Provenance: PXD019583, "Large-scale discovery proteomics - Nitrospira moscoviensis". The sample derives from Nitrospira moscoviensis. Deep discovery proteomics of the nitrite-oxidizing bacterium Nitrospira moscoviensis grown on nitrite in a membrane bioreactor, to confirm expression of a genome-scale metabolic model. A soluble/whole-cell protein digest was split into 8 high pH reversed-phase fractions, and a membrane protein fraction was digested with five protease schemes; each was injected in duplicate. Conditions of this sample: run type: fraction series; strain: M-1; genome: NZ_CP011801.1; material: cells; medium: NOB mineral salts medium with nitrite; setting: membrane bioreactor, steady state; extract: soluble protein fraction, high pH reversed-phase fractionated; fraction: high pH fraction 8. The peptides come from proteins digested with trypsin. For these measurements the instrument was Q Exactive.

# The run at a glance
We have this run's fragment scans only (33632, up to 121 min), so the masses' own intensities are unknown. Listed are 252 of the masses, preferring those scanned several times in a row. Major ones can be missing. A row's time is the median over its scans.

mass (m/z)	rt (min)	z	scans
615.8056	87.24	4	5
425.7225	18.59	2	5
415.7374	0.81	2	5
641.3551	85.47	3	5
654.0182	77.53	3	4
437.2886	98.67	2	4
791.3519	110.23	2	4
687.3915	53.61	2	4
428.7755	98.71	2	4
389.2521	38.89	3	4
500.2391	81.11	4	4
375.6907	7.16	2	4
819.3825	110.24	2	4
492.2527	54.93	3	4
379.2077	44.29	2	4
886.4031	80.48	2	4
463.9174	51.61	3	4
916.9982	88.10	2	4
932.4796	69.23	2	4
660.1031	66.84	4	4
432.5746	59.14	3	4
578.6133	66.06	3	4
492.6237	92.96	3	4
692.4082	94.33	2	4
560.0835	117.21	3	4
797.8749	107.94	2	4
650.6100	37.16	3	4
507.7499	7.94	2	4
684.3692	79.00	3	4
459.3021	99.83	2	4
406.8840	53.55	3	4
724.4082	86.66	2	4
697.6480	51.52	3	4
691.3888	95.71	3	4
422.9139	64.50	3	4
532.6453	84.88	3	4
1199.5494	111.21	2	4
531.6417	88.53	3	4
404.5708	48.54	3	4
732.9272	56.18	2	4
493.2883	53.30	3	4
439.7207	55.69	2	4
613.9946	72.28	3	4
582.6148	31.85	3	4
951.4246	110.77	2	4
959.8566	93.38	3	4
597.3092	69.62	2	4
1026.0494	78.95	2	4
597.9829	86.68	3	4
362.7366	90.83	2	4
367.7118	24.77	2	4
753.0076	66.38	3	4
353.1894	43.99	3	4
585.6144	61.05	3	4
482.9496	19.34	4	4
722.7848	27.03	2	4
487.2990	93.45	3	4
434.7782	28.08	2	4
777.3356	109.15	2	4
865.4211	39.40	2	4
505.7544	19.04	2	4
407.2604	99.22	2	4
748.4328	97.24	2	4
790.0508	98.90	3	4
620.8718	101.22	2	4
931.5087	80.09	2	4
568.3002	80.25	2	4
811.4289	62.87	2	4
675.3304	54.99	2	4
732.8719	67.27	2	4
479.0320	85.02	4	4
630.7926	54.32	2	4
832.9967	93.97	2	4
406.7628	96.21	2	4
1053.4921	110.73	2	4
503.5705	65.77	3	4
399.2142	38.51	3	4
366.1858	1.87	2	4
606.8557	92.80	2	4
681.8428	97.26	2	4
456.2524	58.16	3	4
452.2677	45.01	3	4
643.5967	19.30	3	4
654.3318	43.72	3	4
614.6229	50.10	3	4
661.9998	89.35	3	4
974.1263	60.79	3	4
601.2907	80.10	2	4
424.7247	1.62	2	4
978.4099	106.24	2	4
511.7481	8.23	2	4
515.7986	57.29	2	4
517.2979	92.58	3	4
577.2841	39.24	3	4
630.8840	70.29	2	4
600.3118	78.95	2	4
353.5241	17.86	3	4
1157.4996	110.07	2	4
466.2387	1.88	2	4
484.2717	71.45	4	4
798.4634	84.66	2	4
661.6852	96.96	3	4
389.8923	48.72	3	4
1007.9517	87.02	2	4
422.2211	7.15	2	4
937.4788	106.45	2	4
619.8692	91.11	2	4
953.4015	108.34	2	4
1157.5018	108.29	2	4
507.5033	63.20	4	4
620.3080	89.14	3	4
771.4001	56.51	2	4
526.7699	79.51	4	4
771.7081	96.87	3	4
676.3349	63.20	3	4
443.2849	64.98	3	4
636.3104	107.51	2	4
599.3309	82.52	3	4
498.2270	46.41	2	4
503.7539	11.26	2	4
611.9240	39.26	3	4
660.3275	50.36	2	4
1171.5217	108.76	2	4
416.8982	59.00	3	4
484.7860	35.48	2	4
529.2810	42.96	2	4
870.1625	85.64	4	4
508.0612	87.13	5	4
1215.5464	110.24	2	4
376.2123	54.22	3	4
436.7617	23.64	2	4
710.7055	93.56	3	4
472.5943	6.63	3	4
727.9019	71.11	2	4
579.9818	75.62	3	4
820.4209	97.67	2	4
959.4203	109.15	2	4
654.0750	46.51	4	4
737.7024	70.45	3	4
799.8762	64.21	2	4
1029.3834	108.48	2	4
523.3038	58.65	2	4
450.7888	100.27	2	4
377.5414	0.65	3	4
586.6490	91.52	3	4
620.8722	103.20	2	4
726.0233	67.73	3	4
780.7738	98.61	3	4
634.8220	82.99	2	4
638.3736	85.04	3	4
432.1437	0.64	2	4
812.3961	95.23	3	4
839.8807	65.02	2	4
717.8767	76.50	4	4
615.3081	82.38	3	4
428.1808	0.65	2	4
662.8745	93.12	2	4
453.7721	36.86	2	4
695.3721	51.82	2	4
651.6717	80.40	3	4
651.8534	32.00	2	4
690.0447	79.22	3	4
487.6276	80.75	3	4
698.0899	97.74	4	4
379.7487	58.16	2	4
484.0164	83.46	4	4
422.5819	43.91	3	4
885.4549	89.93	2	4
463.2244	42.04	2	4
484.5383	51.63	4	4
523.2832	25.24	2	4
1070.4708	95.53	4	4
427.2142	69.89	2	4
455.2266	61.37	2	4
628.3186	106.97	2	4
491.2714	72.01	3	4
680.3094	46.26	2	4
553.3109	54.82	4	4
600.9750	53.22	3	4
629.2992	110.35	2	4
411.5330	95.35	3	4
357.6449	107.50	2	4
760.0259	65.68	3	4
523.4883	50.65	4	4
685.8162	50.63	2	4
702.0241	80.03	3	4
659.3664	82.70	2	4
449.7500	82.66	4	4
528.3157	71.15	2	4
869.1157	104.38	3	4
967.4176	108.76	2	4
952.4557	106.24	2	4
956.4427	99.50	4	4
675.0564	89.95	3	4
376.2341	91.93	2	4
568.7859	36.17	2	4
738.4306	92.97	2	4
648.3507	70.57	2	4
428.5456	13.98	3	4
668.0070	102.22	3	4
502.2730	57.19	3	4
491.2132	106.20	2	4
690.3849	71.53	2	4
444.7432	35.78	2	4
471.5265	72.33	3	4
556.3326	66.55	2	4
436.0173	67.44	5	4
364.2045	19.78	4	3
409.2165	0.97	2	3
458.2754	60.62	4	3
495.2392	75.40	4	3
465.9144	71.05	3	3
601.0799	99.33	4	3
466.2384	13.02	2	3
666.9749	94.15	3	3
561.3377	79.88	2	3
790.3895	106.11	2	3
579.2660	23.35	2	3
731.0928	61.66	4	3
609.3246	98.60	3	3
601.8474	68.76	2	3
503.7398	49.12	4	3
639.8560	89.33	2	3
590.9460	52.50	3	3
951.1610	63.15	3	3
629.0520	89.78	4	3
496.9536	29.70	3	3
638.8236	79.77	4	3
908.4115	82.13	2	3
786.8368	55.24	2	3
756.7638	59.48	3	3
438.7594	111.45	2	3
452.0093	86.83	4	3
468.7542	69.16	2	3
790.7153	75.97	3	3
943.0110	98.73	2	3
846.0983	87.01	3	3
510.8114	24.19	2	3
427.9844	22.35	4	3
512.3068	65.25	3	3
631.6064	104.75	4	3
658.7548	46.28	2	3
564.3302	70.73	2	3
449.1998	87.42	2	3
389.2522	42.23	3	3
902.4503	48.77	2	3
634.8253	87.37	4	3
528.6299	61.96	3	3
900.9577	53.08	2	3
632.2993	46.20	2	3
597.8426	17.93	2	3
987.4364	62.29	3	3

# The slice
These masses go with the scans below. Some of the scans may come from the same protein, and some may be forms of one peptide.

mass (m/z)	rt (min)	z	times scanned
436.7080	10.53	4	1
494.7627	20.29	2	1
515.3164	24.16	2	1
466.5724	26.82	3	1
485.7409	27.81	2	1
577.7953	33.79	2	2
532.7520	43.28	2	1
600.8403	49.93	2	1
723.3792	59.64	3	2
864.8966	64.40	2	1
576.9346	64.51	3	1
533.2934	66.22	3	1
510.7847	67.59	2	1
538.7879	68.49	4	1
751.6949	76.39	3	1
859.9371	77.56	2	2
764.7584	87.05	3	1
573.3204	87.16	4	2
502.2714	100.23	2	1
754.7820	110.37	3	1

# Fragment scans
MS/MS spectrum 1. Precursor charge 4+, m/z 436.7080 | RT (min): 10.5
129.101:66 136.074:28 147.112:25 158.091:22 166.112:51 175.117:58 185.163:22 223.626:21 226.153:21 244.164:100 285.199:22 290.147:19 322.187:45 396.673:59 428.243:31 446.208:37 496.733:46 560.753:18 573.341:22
Matches:
- IQHGSTQTVC(+57.02)GEDRR [very strong, 99%]
Matched peaks: 158.09: y1-NH3 | 166.11: y2++ | 175.12: y1 | 223.63: y3++ | 396.67: y6++ | 428.24: y3-H2O | 446.21: y7++ | 496.73: y8++ | 560.75: y9++

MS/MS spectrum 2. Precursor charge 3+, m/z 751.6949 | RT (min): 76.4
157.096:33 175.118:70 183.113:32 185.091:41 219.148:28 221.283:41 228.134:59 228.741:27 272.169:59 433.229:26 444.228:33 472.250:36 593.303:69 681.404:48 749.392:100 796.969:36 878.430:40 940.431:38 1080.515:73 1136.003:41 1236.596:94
Matches:
- GAVFTFAADHGVAMEGVSAYPR [strong, 90%]
Matched peaks: 157.10: GV internal | 175.12: y1 | 228.13: b3 | 272.17: y2 | 593.30: y5 | 749.39: y7 | 878.43: y8 | 1080.52: y10 | 1236.60: y12

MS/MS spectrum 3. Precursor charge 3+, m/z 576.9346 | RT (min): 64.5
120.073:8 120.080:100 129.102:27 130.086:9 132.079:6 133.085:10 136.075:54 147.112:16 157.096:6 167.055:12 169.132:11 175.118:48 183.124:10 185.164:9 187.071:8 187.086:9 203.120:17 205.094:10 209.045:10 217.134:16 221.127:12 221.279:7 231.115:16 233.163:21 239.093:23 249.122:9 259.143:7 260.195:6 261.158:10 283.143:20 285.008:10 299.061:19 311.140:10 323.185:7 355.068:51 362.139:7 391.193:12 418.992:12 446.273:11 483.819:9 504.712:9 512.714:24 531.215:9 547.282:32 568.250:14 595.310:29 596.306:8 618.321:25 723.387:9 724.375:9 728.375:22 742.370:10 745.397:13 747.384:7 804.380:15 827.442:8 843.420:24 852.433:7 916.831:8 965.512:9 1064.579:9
Matches:
- IMTEMATFGEAGVSER [strong, 90%]
Matched peaks: 120.08: immonium F | 175.12: y1 | 217.13: a2 | 362.14: MTE internal | 391.19: y3 | 547.28: y5 | 618.32: y6 | 804.38: y8
Probably mixed in: FGVQVMVLESGPHVAR/3 at m/z 575.97, with 205.09: b2 | 723.39: y7 | 852.43: y8 | 965.51: y9 | 1064.58: y10

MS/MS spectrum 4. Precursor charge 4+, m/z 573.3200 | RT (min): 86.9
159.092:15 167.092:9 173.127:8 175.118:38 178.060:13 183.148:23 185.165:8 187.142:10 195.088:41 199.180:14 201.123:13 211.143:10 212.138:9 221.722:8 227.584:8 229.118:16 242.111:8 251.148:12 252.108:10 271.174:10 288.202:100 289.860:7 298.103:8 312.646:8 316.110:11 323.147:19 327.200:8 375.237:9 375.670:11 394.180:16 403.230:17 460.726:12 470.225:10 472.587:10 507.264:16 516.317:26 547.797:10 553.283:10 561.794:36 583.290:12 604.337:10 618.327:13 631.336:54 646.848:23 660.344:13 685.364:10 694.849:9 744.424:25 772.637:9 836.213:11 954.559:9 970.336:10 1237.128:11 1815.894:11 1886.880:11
Matches:
- GHQALLDHLHLTPLLDLDLR [very strong, 99%]
Matched peaks: 167.09: a2 | 175.12: y1 | 183.15: PL-CO internal | 195.09: b2 | 201.12: LD-CO internal | 211.14: PL internal | 229.12: LD internal | 251.15: HL internal | 271.17: y2-NH3 | 288.20: y2 | 323.15: b3 | 394.18: b4 | 403.23: y3 | 507.26: b5 | 516.32: y4 | 553.28: b10-NH3++ | 561.79: b10++ | 618.33: b11++ | 631.34: y5 | 660.34: b12-NH3++ | 744.42: y6 | 954.56: y8

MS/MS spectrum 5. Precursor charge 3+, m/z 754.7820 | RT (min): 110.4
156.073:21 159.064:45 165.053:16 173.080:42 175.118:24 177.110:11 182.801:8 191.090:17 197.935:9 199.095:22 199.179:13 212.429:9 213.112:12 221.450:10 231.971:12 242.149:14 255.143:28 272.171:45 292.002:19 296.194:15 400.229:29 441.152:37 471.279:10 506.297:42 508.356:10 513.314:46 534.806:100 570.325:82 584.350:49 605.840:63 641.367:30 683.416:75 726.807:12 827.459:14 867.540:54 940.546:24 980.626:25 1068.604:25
Matches:
- VPVVLDGFIAGAAALIAVALQPR at M+1 [very strong, 98%]
Matched peaks: 175.12: y1 | 242.15: LQ internal | 255.14: y2-NH3 | 272.17: y2 | 296.19: b3 | 400.23: y3 | 513.31: y4 | 584.35: y5 | 683.42: y6 | 827.46: b8 | 867.54: y8 | 940.55: b9 | 980.63: y9 | 1068.60: b11

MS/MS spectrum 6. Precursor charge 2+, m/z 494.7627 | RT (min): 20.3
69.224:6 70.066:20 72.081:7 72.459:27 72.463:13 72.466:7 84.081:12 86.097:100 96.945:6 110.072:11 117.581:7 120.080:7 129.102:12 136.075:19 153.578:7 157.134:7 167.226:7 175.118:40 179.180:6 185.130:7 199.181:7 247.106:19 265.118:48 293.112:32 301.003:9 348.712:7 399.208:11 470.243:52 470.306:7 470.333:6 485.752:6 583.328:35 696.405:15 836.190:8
Matches:
- EYLIASHR [very strong, 99%]
Matched peaks: 86.10: immonium L/I | 110.07: immonium H | 136.08: immonium Y | 175.12: y1 | 265.12: a2 | 293.11: b2 | 348.71: y6++ | 399.21: y3 | 470.24: y4 | 485.75: prec-H2O++ | 583.33: y5 | 696.41: y6

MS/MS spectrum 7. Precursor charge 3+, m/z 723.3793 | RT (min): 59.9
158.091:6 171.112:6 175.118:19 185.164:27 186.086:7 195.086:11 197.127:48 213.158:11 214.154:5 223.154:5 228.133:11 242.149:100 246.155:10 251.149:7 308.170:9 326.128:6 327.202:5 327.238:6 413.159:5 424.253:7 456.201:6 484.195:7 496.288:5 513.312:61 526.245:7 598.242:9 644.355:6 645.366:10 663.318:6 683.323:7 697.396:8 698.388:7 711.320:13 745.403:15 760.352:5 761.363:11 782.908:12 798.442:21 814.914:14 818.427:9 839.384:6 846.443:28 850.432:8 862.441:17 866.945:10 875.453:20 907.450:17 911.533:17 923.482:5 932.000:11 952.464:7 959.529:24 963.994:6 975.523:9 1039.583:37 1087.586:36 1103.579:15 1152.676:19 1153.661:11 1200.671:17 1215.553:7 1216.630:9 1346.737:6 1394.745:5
Matches:
- AAVLNASM(+15.99)GHIQITTMPAVAR [very strong, 99%]
Matched peaks: 158.09: y1-NH3 | 171.11: AV internal | 175.12: y1 | 185.16: VL-CO internal | 186.09: NA internal | 195.09: GH internal | 213.16: VL internal | 214.15: a3 | 223.15: HI-CO internal | 228.13: LN internal | 242.15: b3 | 246.16: y2 | 251.15: HI internal | 308.17: GHI internal | 327.20: VLN internal | 496.29: y5-NH3 | 513.31: y5 | 644.36: y6 | 745.40: y7 | 782.91: y15-CH4SO++ | 814.91: y15++ | 818.43: y16-CH4SO++ | 846.44: y8 | 850.43: y16++ | 875.45: y17-CH4SO++ | 907.45: y17++ | 932.00: y18-CH4SO++ | 959.53: y9 | 963.99: y18++ | 1087.59: y10 | 1200.67: y11 | 1394.75: y13

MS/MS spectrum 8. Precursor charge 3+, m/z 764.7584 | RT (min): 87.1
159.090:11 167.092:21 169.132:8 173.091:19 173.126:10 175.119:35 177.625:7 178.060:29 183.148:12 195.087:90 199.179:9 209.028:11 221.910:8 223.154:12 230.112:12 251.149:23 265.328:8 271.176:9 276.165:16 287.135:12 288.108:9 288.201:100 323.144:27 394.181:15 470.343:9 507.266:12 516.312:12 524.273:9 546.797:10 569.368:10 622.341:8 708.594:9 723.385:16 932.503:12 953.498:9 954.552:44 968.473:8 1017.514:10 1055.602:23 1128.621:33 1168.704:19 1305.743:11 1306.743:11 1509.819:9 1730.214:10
Matches:
- GHQALLDHLHLTPLLDLDLR at M+2 [very strong, 99%]
Matched peaks: 167.09: a2 | 175.12: y1 | 195.09: b2 | 223.15: HL-CO internal | 251.15: HL internal | 271.18: y2-NH3 | 288.20: y2 | 323.14: b3 | 394.18: b4 | 507.27: b5 | 516.31: y4 | 954.55: y8 | 1055.60: y9 | 1305.74: y11 | 1306.74: y11 iso1

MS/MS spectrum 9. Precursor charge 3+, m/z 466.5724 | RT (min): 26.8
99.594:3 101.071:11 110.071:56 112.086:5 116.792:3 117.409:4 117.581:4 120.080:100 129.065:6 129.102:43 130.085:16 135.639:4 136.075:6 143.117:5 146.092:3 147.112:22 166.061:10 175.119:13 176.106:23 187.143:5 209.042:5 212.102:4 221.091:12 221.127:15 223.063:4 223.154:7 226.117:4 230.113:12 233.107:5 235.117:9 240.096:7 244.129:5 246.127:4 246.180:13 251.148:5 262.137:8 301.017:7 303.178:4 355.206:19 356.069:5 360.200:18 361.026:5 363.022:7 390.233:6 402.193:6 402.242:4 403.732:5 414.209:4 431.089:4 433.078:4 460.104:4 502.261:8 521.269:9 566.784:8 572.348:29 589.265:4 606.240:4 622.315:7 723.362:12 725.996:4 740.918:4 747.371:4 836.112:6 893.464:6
Matches:
- FTQQGLTTMKDK [very strong, 99%]
Matched peaks: 101.07: immonium Q | 120.08: immonium F | 129.10: y1-H2O | 130.09: y1-NH3 | 147.11: y1 | 221.13: a2 | 244.13: y2-H2O | 262.14: y2 | 390.23: y3 | 502.26: y9-H2O++ | 521.27: y4 | 566.78: y10-NH3++ | 622.32: y5 | 723.36: y6 | 893.46: y8

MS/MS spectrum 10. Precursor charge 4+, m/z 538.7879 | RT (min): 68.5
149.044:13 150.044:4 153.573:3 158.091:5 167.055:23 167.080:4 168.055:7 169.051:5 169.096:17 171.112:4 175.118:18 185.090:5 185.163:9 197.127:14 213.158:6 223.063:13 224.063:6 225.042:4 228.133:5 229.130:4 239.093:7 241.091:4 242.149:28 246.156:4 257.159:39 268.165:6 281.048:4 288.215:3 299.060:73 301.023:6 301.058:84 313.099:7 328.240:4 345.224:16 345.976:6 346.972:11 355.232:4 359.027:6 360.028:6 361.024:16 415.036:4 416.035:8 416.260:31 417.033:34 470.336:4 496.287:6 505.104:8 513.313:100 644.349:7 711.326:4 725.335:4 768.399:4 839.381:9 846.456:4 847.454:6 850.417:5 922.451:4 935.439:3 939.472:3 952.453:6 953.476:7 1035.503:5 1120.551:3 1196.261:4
Compared with scan 7, this peptide measures about 15.99 Da lighter. Shared peaks include scan 7's b3, y1, y2, y5, y6 and y8.
Matches:
- AAVLNASMGHIQITTMPAVAR [very strong, 99%]
Matched peaks: 158.09: y1-NH3 | 175.12: y1 | 229.13: y2-NH3 | 242.15: b3 | 246.16: y2 | 257.16: y5++ | 268.17: PAV internal | 345.22: y3 | 355.23: b4 | 416.26: y4 | 496.29: y5-NH3 | 513.31: y5 | 644.35: y6 | 846.46: y8 | 935.44: b10-NH3 | 952.45: b10

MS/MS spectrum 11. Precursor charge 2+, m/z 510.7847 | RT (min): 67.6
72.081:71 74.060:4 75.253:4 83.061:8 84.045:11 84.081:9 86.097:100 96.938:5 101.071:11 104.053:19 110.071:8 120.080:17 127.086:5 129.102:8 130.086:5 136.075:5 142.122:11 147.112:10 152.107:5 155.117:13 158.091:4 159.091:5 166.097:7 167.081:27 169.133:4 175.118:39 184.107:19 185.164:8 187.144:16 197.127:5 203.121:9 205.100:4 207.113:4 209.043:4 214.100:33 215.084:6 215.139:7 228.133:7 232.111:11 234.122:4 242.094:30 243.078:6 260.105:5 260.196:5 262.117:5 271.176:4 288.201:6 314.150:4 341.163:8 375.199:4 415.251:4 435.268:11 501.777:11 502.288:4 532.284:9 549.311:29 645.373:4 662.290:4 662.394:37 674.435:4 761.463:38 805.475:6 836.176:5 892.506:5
Matches:
- QMVLNFLR [very strong, 99%]
Matched peaks: 72.08: immonium V | 84.05: immonium Q-NH3 | 86.10: immonium L/I | 101.07: a1 | 104.05: immonium M | 120.08: immonium F | 158.09: y1-NH3 | 175.12: y1 | 228.13: LN internal | 232.11: a2 | 234.12: NF-CO internal | 242.09: b2-H2O | 243.08: b2-NH3 | 260.11: b2 | 262.12: NF internal | 271.18: y2-NH3 | 288.20: y2 | 341.16: b3-H2O | 375.20: LNF internal | 435.27: y3 | 501.78: prec-H2O++ | 532.28: y4-NH3 | 549.31: y4 | 645.37: y5-NH3 | 662.39: y5 | 761.46: y6 | 892.51: y7

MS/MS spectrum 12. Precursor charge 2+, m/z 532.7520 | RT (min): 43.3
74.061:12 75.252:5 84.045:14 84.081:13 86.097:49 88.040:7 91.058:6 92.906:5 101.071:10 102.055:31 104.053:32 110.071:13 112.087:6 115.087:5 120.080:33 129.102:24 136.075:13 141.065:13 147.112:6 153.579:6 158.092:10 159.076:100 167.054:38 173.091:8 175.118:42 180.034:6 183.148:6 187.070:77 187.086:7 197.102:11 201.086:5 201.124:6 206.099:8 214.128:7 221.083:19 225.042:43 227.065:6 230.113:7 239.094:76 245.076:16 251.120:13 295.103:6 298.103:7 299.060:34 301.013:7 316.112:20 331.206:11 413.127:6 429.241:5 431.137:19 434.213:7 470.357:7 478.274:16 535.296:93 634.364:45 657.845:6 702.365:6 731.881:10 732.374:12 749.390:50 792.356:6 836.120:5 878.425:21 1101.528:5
Matches:
- DAEDVGFGVR [very strong, 99%]
Matched peaks: 84.05: immonium E-H2O | 88.04: a1 | 102.06: immonium E | 112.09: immonium R-NH3 | 120.08: immonium F | 158.09: y1-NH3 | 159.08: a2 | 173.09: AE-CO internal | 175.12: y1 | 187.07: b2 | 201.09: AE internal | 227.07: ED-H2O internal | 245.08: ED internal | 298.10: b3-H2O | 316.11: b3 | 331.21: y3 | 413.13: b4-H2O | 431.14: b4 | 478.27: y4 | 535.30: y5 | 634.36: y6 | 749.39: y7 | 878.43: y8

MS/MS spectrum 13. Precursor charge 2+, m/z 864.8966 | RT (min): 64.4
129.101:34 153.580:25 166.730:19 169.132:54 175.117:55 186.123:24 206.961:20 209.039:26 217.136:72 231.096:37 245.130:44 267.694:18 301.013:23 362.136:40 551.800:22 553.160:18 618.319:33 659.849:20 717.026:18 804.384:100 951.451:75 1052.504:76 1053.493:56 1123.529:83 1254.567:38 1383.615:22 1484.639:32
The same neutral mass as scan 3, at another charge and at about the same time. Recurring here: that scan's y1, y6 and y8.
Matches:
- IMTEMATFGEAGVSER [very strong, 99%]
Matched peaks: 175.12: y1 | 217.14: a2 | 231.10: TE internal | 245.13: b2 | 362.14: MTE internal | 618.32: y6 | 804.38: y8 | 951.45: y9 | 1052.50: y10 | 1123.53: y11 | 1254.57: y12 | 1383.62: y13 | 1484.64: y14

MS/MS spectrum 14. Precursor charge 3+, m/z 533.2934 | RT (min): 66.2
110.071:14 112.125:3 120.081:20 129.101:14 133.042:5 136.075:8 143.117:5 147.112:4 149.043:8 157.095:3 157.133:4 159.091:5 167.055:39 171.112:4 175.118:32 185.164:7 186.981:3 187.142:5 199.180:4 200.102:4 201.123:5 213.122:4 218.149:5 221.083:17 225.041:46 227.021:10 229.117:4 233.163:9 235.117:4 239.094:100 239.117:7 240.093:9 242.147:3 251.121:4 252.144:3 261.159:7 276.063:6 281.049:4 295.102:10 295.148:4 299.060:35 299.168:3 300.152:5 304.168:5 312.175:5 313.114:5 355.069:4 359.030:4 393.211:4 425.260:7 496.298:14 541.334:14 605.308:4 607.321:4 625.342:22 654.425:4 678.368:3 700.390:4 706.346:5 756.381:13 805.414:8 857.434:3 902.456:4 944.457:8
Matches:
- KADLLLSTMEALHR [very strong, 99%]
Matched peaks: 110.07: immonium H | 175.12: y1 | 295.15: y2-NH3 | 304.17: y5-H2O++ | 312.18: y2 | 425.26: y3 | 496.30: y4 | 541.33: b5 | 607.32: y5-H2O | 625.34: y5 | 654.43: b6 | 756.38: y6 | 857.43: y7 | 944.46: y8

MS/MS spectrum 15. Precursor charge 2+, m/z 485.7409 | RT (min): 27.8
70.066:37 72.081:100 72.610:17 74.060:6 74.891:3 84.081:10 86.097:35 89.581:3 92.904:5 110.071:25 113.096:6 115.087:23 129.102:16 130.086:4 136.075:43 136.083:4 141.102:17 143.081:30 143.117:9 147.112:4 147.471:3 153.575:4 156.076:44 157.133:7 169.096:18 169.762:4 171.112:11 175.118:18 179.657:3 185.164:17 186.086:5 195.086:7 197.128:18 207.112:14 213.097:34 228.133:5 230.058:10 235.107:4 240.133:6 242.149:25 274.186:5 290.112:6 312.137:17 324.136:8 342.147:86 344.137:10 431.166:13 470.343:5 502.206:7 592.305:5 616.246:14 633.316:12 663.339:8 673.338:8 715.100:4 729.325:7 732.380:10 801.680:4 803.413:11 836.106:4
Matches:
- AAVLNASMGH [very strong, 99%]
Matched peaks: 72.08: immonium V | 86.10: immonium L/I | 110.07: immonium H | 115.09: a2 | 143.08: b2 | 143.12: AV-CO internal | 156.08: y1 | 171.11: AV internal | 186.09: NA internal | 195.09: y2-H2O | 213.10: y2 | 228.13: LN internal | 242.15: b3 | 344.14: y3 | 431.17: y4 | 502.21: y5 | 616.25: y6 | 729.33: y7

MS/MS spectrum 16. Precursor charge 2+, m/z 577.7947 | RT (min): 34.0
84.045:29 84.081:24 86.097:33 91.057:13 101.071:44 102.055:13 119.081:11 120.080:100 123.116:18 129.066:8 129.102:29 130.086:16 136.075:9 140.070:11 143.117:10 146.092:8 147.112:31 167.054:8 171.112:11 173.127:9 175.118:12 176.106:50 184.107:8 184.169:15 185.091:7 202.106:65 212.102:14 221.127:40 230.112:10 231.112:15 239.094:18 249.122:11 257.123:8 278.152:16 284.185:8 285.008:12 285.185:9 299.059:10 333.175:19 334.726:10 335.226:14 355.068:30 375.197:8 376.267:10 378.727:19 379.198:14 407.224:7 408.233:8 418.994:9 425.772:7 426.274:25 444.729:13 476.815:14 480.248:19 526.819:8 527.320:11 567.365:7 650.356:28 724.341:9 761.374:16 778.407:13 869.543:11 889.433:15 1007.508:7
Compared with scan 9, the neutral mass is about 243.12 Da lighter. The peaks in common include that scan's y1. Moved by the same mass: scan 9's y4 to 278.15 (y2 here), y5 to 379.20 (y3 here), y6 to 480.25 (y4 here), y8 to 650.36 (y6 here).
Matches:
- FTQQGLTTMK [very strong, 99%]
Matched peaks: 84.05: immonium Q-NH3 | 84.08: immonium K-NH3 | 86.10: immonium L/I | 101.07: immonium Q | 120.08: immonium F | 129.10: y1-H2O | 130.09: y1-NH3 | 147.11: y1 | 221.13: a2 | 231.11: b2-H2O | 249.12: b2 | 278.15: y2 | 379.20: y3 | 444.73: y8-H2O++ | 480.25: y4 | 650.36: y6 | 761.37: y7-NH3 | 778.41: y7 | 889.43: y8-NH3 | 1007.51: y9

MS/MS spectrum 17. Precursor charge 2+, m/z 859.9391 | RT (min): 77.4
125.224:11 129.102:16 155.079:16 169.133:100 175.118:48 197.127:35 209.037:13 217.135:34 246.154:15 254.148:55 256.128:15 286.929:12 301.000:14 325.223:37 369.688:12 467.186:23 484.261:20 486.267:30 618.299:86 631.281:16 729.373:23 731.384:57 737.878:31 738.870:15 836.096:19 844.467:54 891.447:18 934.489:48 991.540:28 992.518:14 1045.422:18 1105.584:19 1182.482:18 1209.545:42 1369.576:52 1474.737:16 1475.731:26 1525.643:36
Matches:
- IMPGTNNFLLGPAMSR [strong, 90%]
Matched peaks: 175.12: y1 | 217.14: a2 | 256.13: PGT internal | 618.30: y6 | 631.28: PGTNNF internal | 729.37: y14-NH3++ | 731.38: y7 | 737.88: y14++ | 844.47: y8 | 991.54: y9 | 1105.58: y10 | 1474.74: y14 | 1475.73: y14 iso1

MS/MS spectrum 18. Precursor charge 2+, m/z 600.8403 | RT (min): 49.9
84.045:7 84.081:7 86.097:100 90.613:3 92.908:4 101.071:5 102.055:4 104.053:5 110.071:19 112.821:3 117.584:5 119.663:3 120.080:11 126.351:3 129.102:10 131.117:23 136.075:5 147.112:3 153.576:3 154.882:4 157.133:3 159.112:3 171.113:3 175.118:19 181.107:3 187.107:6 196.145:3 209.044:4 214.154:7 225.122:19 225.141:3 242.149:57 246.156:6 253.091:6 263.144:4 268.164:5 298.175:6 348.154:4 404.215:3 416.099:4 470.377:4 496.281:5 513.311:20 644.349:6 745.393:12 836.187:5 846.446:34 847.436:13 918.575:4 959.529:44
Against scan 10, this peptide measures about 951.46 Da lighter. Shared peaks include scan 10's y1, y2, y5, y6 and y8.
Matches:
- IQITTMPAVAR [very strong, 99%]
Matched peaks: 84.05: immonium Q-NH3 | 86.10: immonium L/I | 101.07: immonium Q | 104.05: immonium M | 171.11: AV internal | 175.12: y1 | 214.15: a2 | 225.12: b2-NH3 | 242.15: b2 | 246.16: y2 | 268.16: PAV internal | 496.28: y5-NH3 | 513.31: y5 | 644.35: y6 | 745.39: y7 | 846.45: y8 | 959.53: y9

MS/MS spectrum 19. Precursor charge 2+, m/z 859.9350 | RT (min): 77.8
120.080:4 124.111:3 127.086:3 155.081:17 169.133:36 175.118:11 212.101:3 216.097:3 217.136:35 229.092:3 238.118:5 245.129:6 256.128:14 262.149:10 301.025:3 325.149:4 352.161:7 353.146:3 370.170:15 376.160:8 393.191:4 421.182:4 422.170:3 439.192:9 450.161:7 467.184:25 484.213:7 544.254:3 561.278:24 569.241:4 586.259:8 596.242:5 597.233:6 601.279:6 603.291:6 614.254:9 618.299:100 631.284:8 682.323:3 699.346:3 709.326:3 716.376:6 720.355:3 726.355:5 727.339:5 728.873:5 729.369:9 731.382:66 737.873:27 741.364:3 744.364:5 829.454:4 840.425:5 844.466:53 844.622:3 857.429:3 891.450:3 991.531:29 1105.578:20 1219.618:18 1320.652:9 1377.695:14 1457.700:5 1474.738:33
The same precursor as scan 17 and at about the same time. Shared peaks include scan 17's y1, y6, y7, y8, y9, y10, y14 and y14++.
Matches:
- IMPGTNNFLLGPAMSR [very strong, 99%]
Matched peaks: 120.08: immonium F | 127.09: PG-CO internal | 155.08: PG internal | 175.12: y1 | 216.10: TN internal | 217.14: a2 | 229.09: NN internal | 238.12: PGT-H2O internal | 245.13: b2 | 256.13: PGT internal | 262.15: y2 | 370.17: PGTN internal | 376.16: y3-NH3 | 393.19: y3 | 484.21: PGTNN internal | 544.25: y5-NH3 | 561.28: y5 | 618.30: y6 | 631.28: PGTNNF internal | 728.87: y14-H2O++ | 729.37: y14-H2O++ iso1 | 731.38: y7 | 737.87: y14++ | 844.47: y8 | 991.53: y9 | 1105.58: y10 | 1219.62: y11 | 1377.70: y13 | 1474.74: y14

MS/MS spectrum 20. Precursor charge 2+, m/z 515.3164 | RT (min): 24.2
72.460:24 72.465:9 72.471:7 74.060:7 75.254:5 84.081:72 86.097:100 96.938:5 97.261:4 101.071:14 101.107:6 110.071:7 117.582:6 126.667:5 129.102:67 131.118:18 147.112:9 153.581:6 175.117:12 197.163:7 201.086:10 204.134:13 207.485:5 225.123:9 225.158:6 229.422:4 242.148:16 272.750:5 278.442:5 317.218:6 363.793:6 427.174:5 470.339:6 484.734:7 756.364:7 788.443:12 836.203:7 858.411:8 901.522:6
Matches:
- KLLQETLGK [very strong, 99%]
Matched peaks: 74.06: immonium T | 84.08: immonium K-NH3 | 86.10: immonium L/I | 101.07: immonium Q | 101.11: a1 | 129.10: y1-H2O | 147.11: y1 | 204.13: y2 | 225.16: b2-NH3 | 317.22: y3 | 788.44: y7 | 901.52: y8

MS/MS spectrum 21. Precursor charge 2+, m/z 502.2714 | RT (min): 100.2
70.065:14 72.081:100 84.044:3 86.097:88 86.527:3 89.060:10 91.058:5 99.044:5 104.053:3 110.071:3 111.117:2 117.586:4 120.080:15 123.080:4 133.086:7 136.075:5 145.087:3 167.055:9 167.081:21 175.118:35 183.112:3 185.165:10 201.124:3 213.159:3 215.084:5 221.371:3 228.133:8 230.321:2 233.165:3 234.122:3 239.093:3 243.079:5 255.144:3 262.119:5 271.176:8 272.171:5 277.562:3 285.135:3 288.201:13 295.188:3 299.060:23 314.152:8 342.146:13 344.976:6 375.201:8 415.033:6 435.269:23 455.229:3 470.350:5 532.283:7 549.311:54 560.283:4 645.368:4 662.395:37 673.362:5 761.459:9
Relative to scan 11, the neutral mass is about 17.03 Da lighter. The peaks in common include that scan's y1, y2, y3, y4, y5 and y6. Shifted by that mass: that scan's b2 to 243.08.
Matches:
- (-17.03)-QMVLNFLR [very strong, 99%]
Matched peaks: 72.08: immonium V | 84.04: a1 | 86.10: immonium L/I | 104.05: immonium M | 120.08: immonium F | 175.12: y1 | 185.17: VL-CO internal | 213.16: VL internal | 215.08: a2 | 228.13: LN internal | 234.12: NF-CO internal | 243.08: b2 | 262.12: NF internal | 271.18: y2-NH3 | 288.20: y2 | 314.15: a3 | 342.15: b3 | 375.20: LNF internal | 435.27: y3 | 455.23: b4 | 532.28: y4-NH3 | 549.31: y4 | 645.37: y5-NH3 | 662.40: y5 | 761.46: y6

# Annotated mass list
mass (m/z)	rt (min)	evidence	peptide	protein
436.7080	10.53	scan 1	IQHGSTQTVC(+57.02)GEDRR	TldD/PmbA family protein (A0A0K2GK14)
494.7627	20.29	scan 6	EYLIASHR	cobT
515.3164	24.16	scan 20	KLLQETLGK	GYD family protein (A0A0K2G7B1)
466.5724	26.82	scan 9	FTQQGLTTMKDK	GYD family protein (A0A0K2G7B1)
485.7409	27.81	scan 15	AAVLNASMGH	GYD family protein (A0A0K2G7B1)
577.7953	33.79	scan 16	FTQQGLTTMK	GYD family protein (A0A0K2G7B1)
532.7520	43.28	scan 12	DAEDVGFGVR	TldD/PmbA family protein (A0A0K2GK14)
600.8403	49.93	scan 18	IQITTMPAVAR	GYD family protein (A0A0K2G7B1)
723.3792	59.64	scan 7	AAVLNASM(+15.99)GHIQITTMPAVAR	GYD family protein (A0A0K2G7B1)
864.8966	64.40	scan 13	IMTEMATFGEAGVSER	cobT
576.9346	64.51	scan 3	IMTEMATFGEAGVSER	cobT
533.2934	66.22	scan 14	KADLLLSTMEALHR	TldD/PmbA family protein (A0A0K2GK14)
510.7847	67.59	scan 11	QMVLNFLR	cobT
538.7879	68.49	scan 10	AAVLNASMGHIQITTMPAVAR	GYD family protein (A0A0K2G7B1)
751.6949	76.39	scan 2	GAVFTFAADHGVAMEGVSAYPR	cobT
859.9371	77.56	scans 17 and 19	IMPGTNNFLLGPAMSR	cobT
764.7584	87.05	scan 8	GHQALLDHLHLTPLLDLDLR at M+2	cobT
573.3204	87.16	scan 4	GHQALLDHLHLTPLLDLDLR	cobT
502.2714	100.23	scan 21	(-17.03)-QMVLNFLR	cobT
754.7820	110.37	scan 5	VPVVLDGFIAGAAALIAVALQPR at M+1	cobT

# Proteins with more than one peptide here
- Scans 1, 12 and 14: 3 peptides of TldD/PmbA family protein (NITMOv2_4831, A0A0K2GK14). These scans cover residues 29-43, 49-58 and 128-141 of its 484 residues.
- Scans 2, 3, 4, 5, 6, 8, 11, 13, 17, 19 and 21: 7 peptides of Nicotinate-nucleotide--dimethylbenzimidazole phosphoribosyltransferase (cobT, A0A0K2GCC8). These scans cover residues 60-81, 86-93, 131-146, 259-281, 284-291, 296-315 and 335-350 of its 352 residues.
- Scans 7, 9, 10, 15, 16, 18 and 20: 6 peptides of GYD family protein (NITMOv2_0430, A0A0K2G7B1). These scans cover residues 10-21, 67-87 and 92-100 of its 101 residues.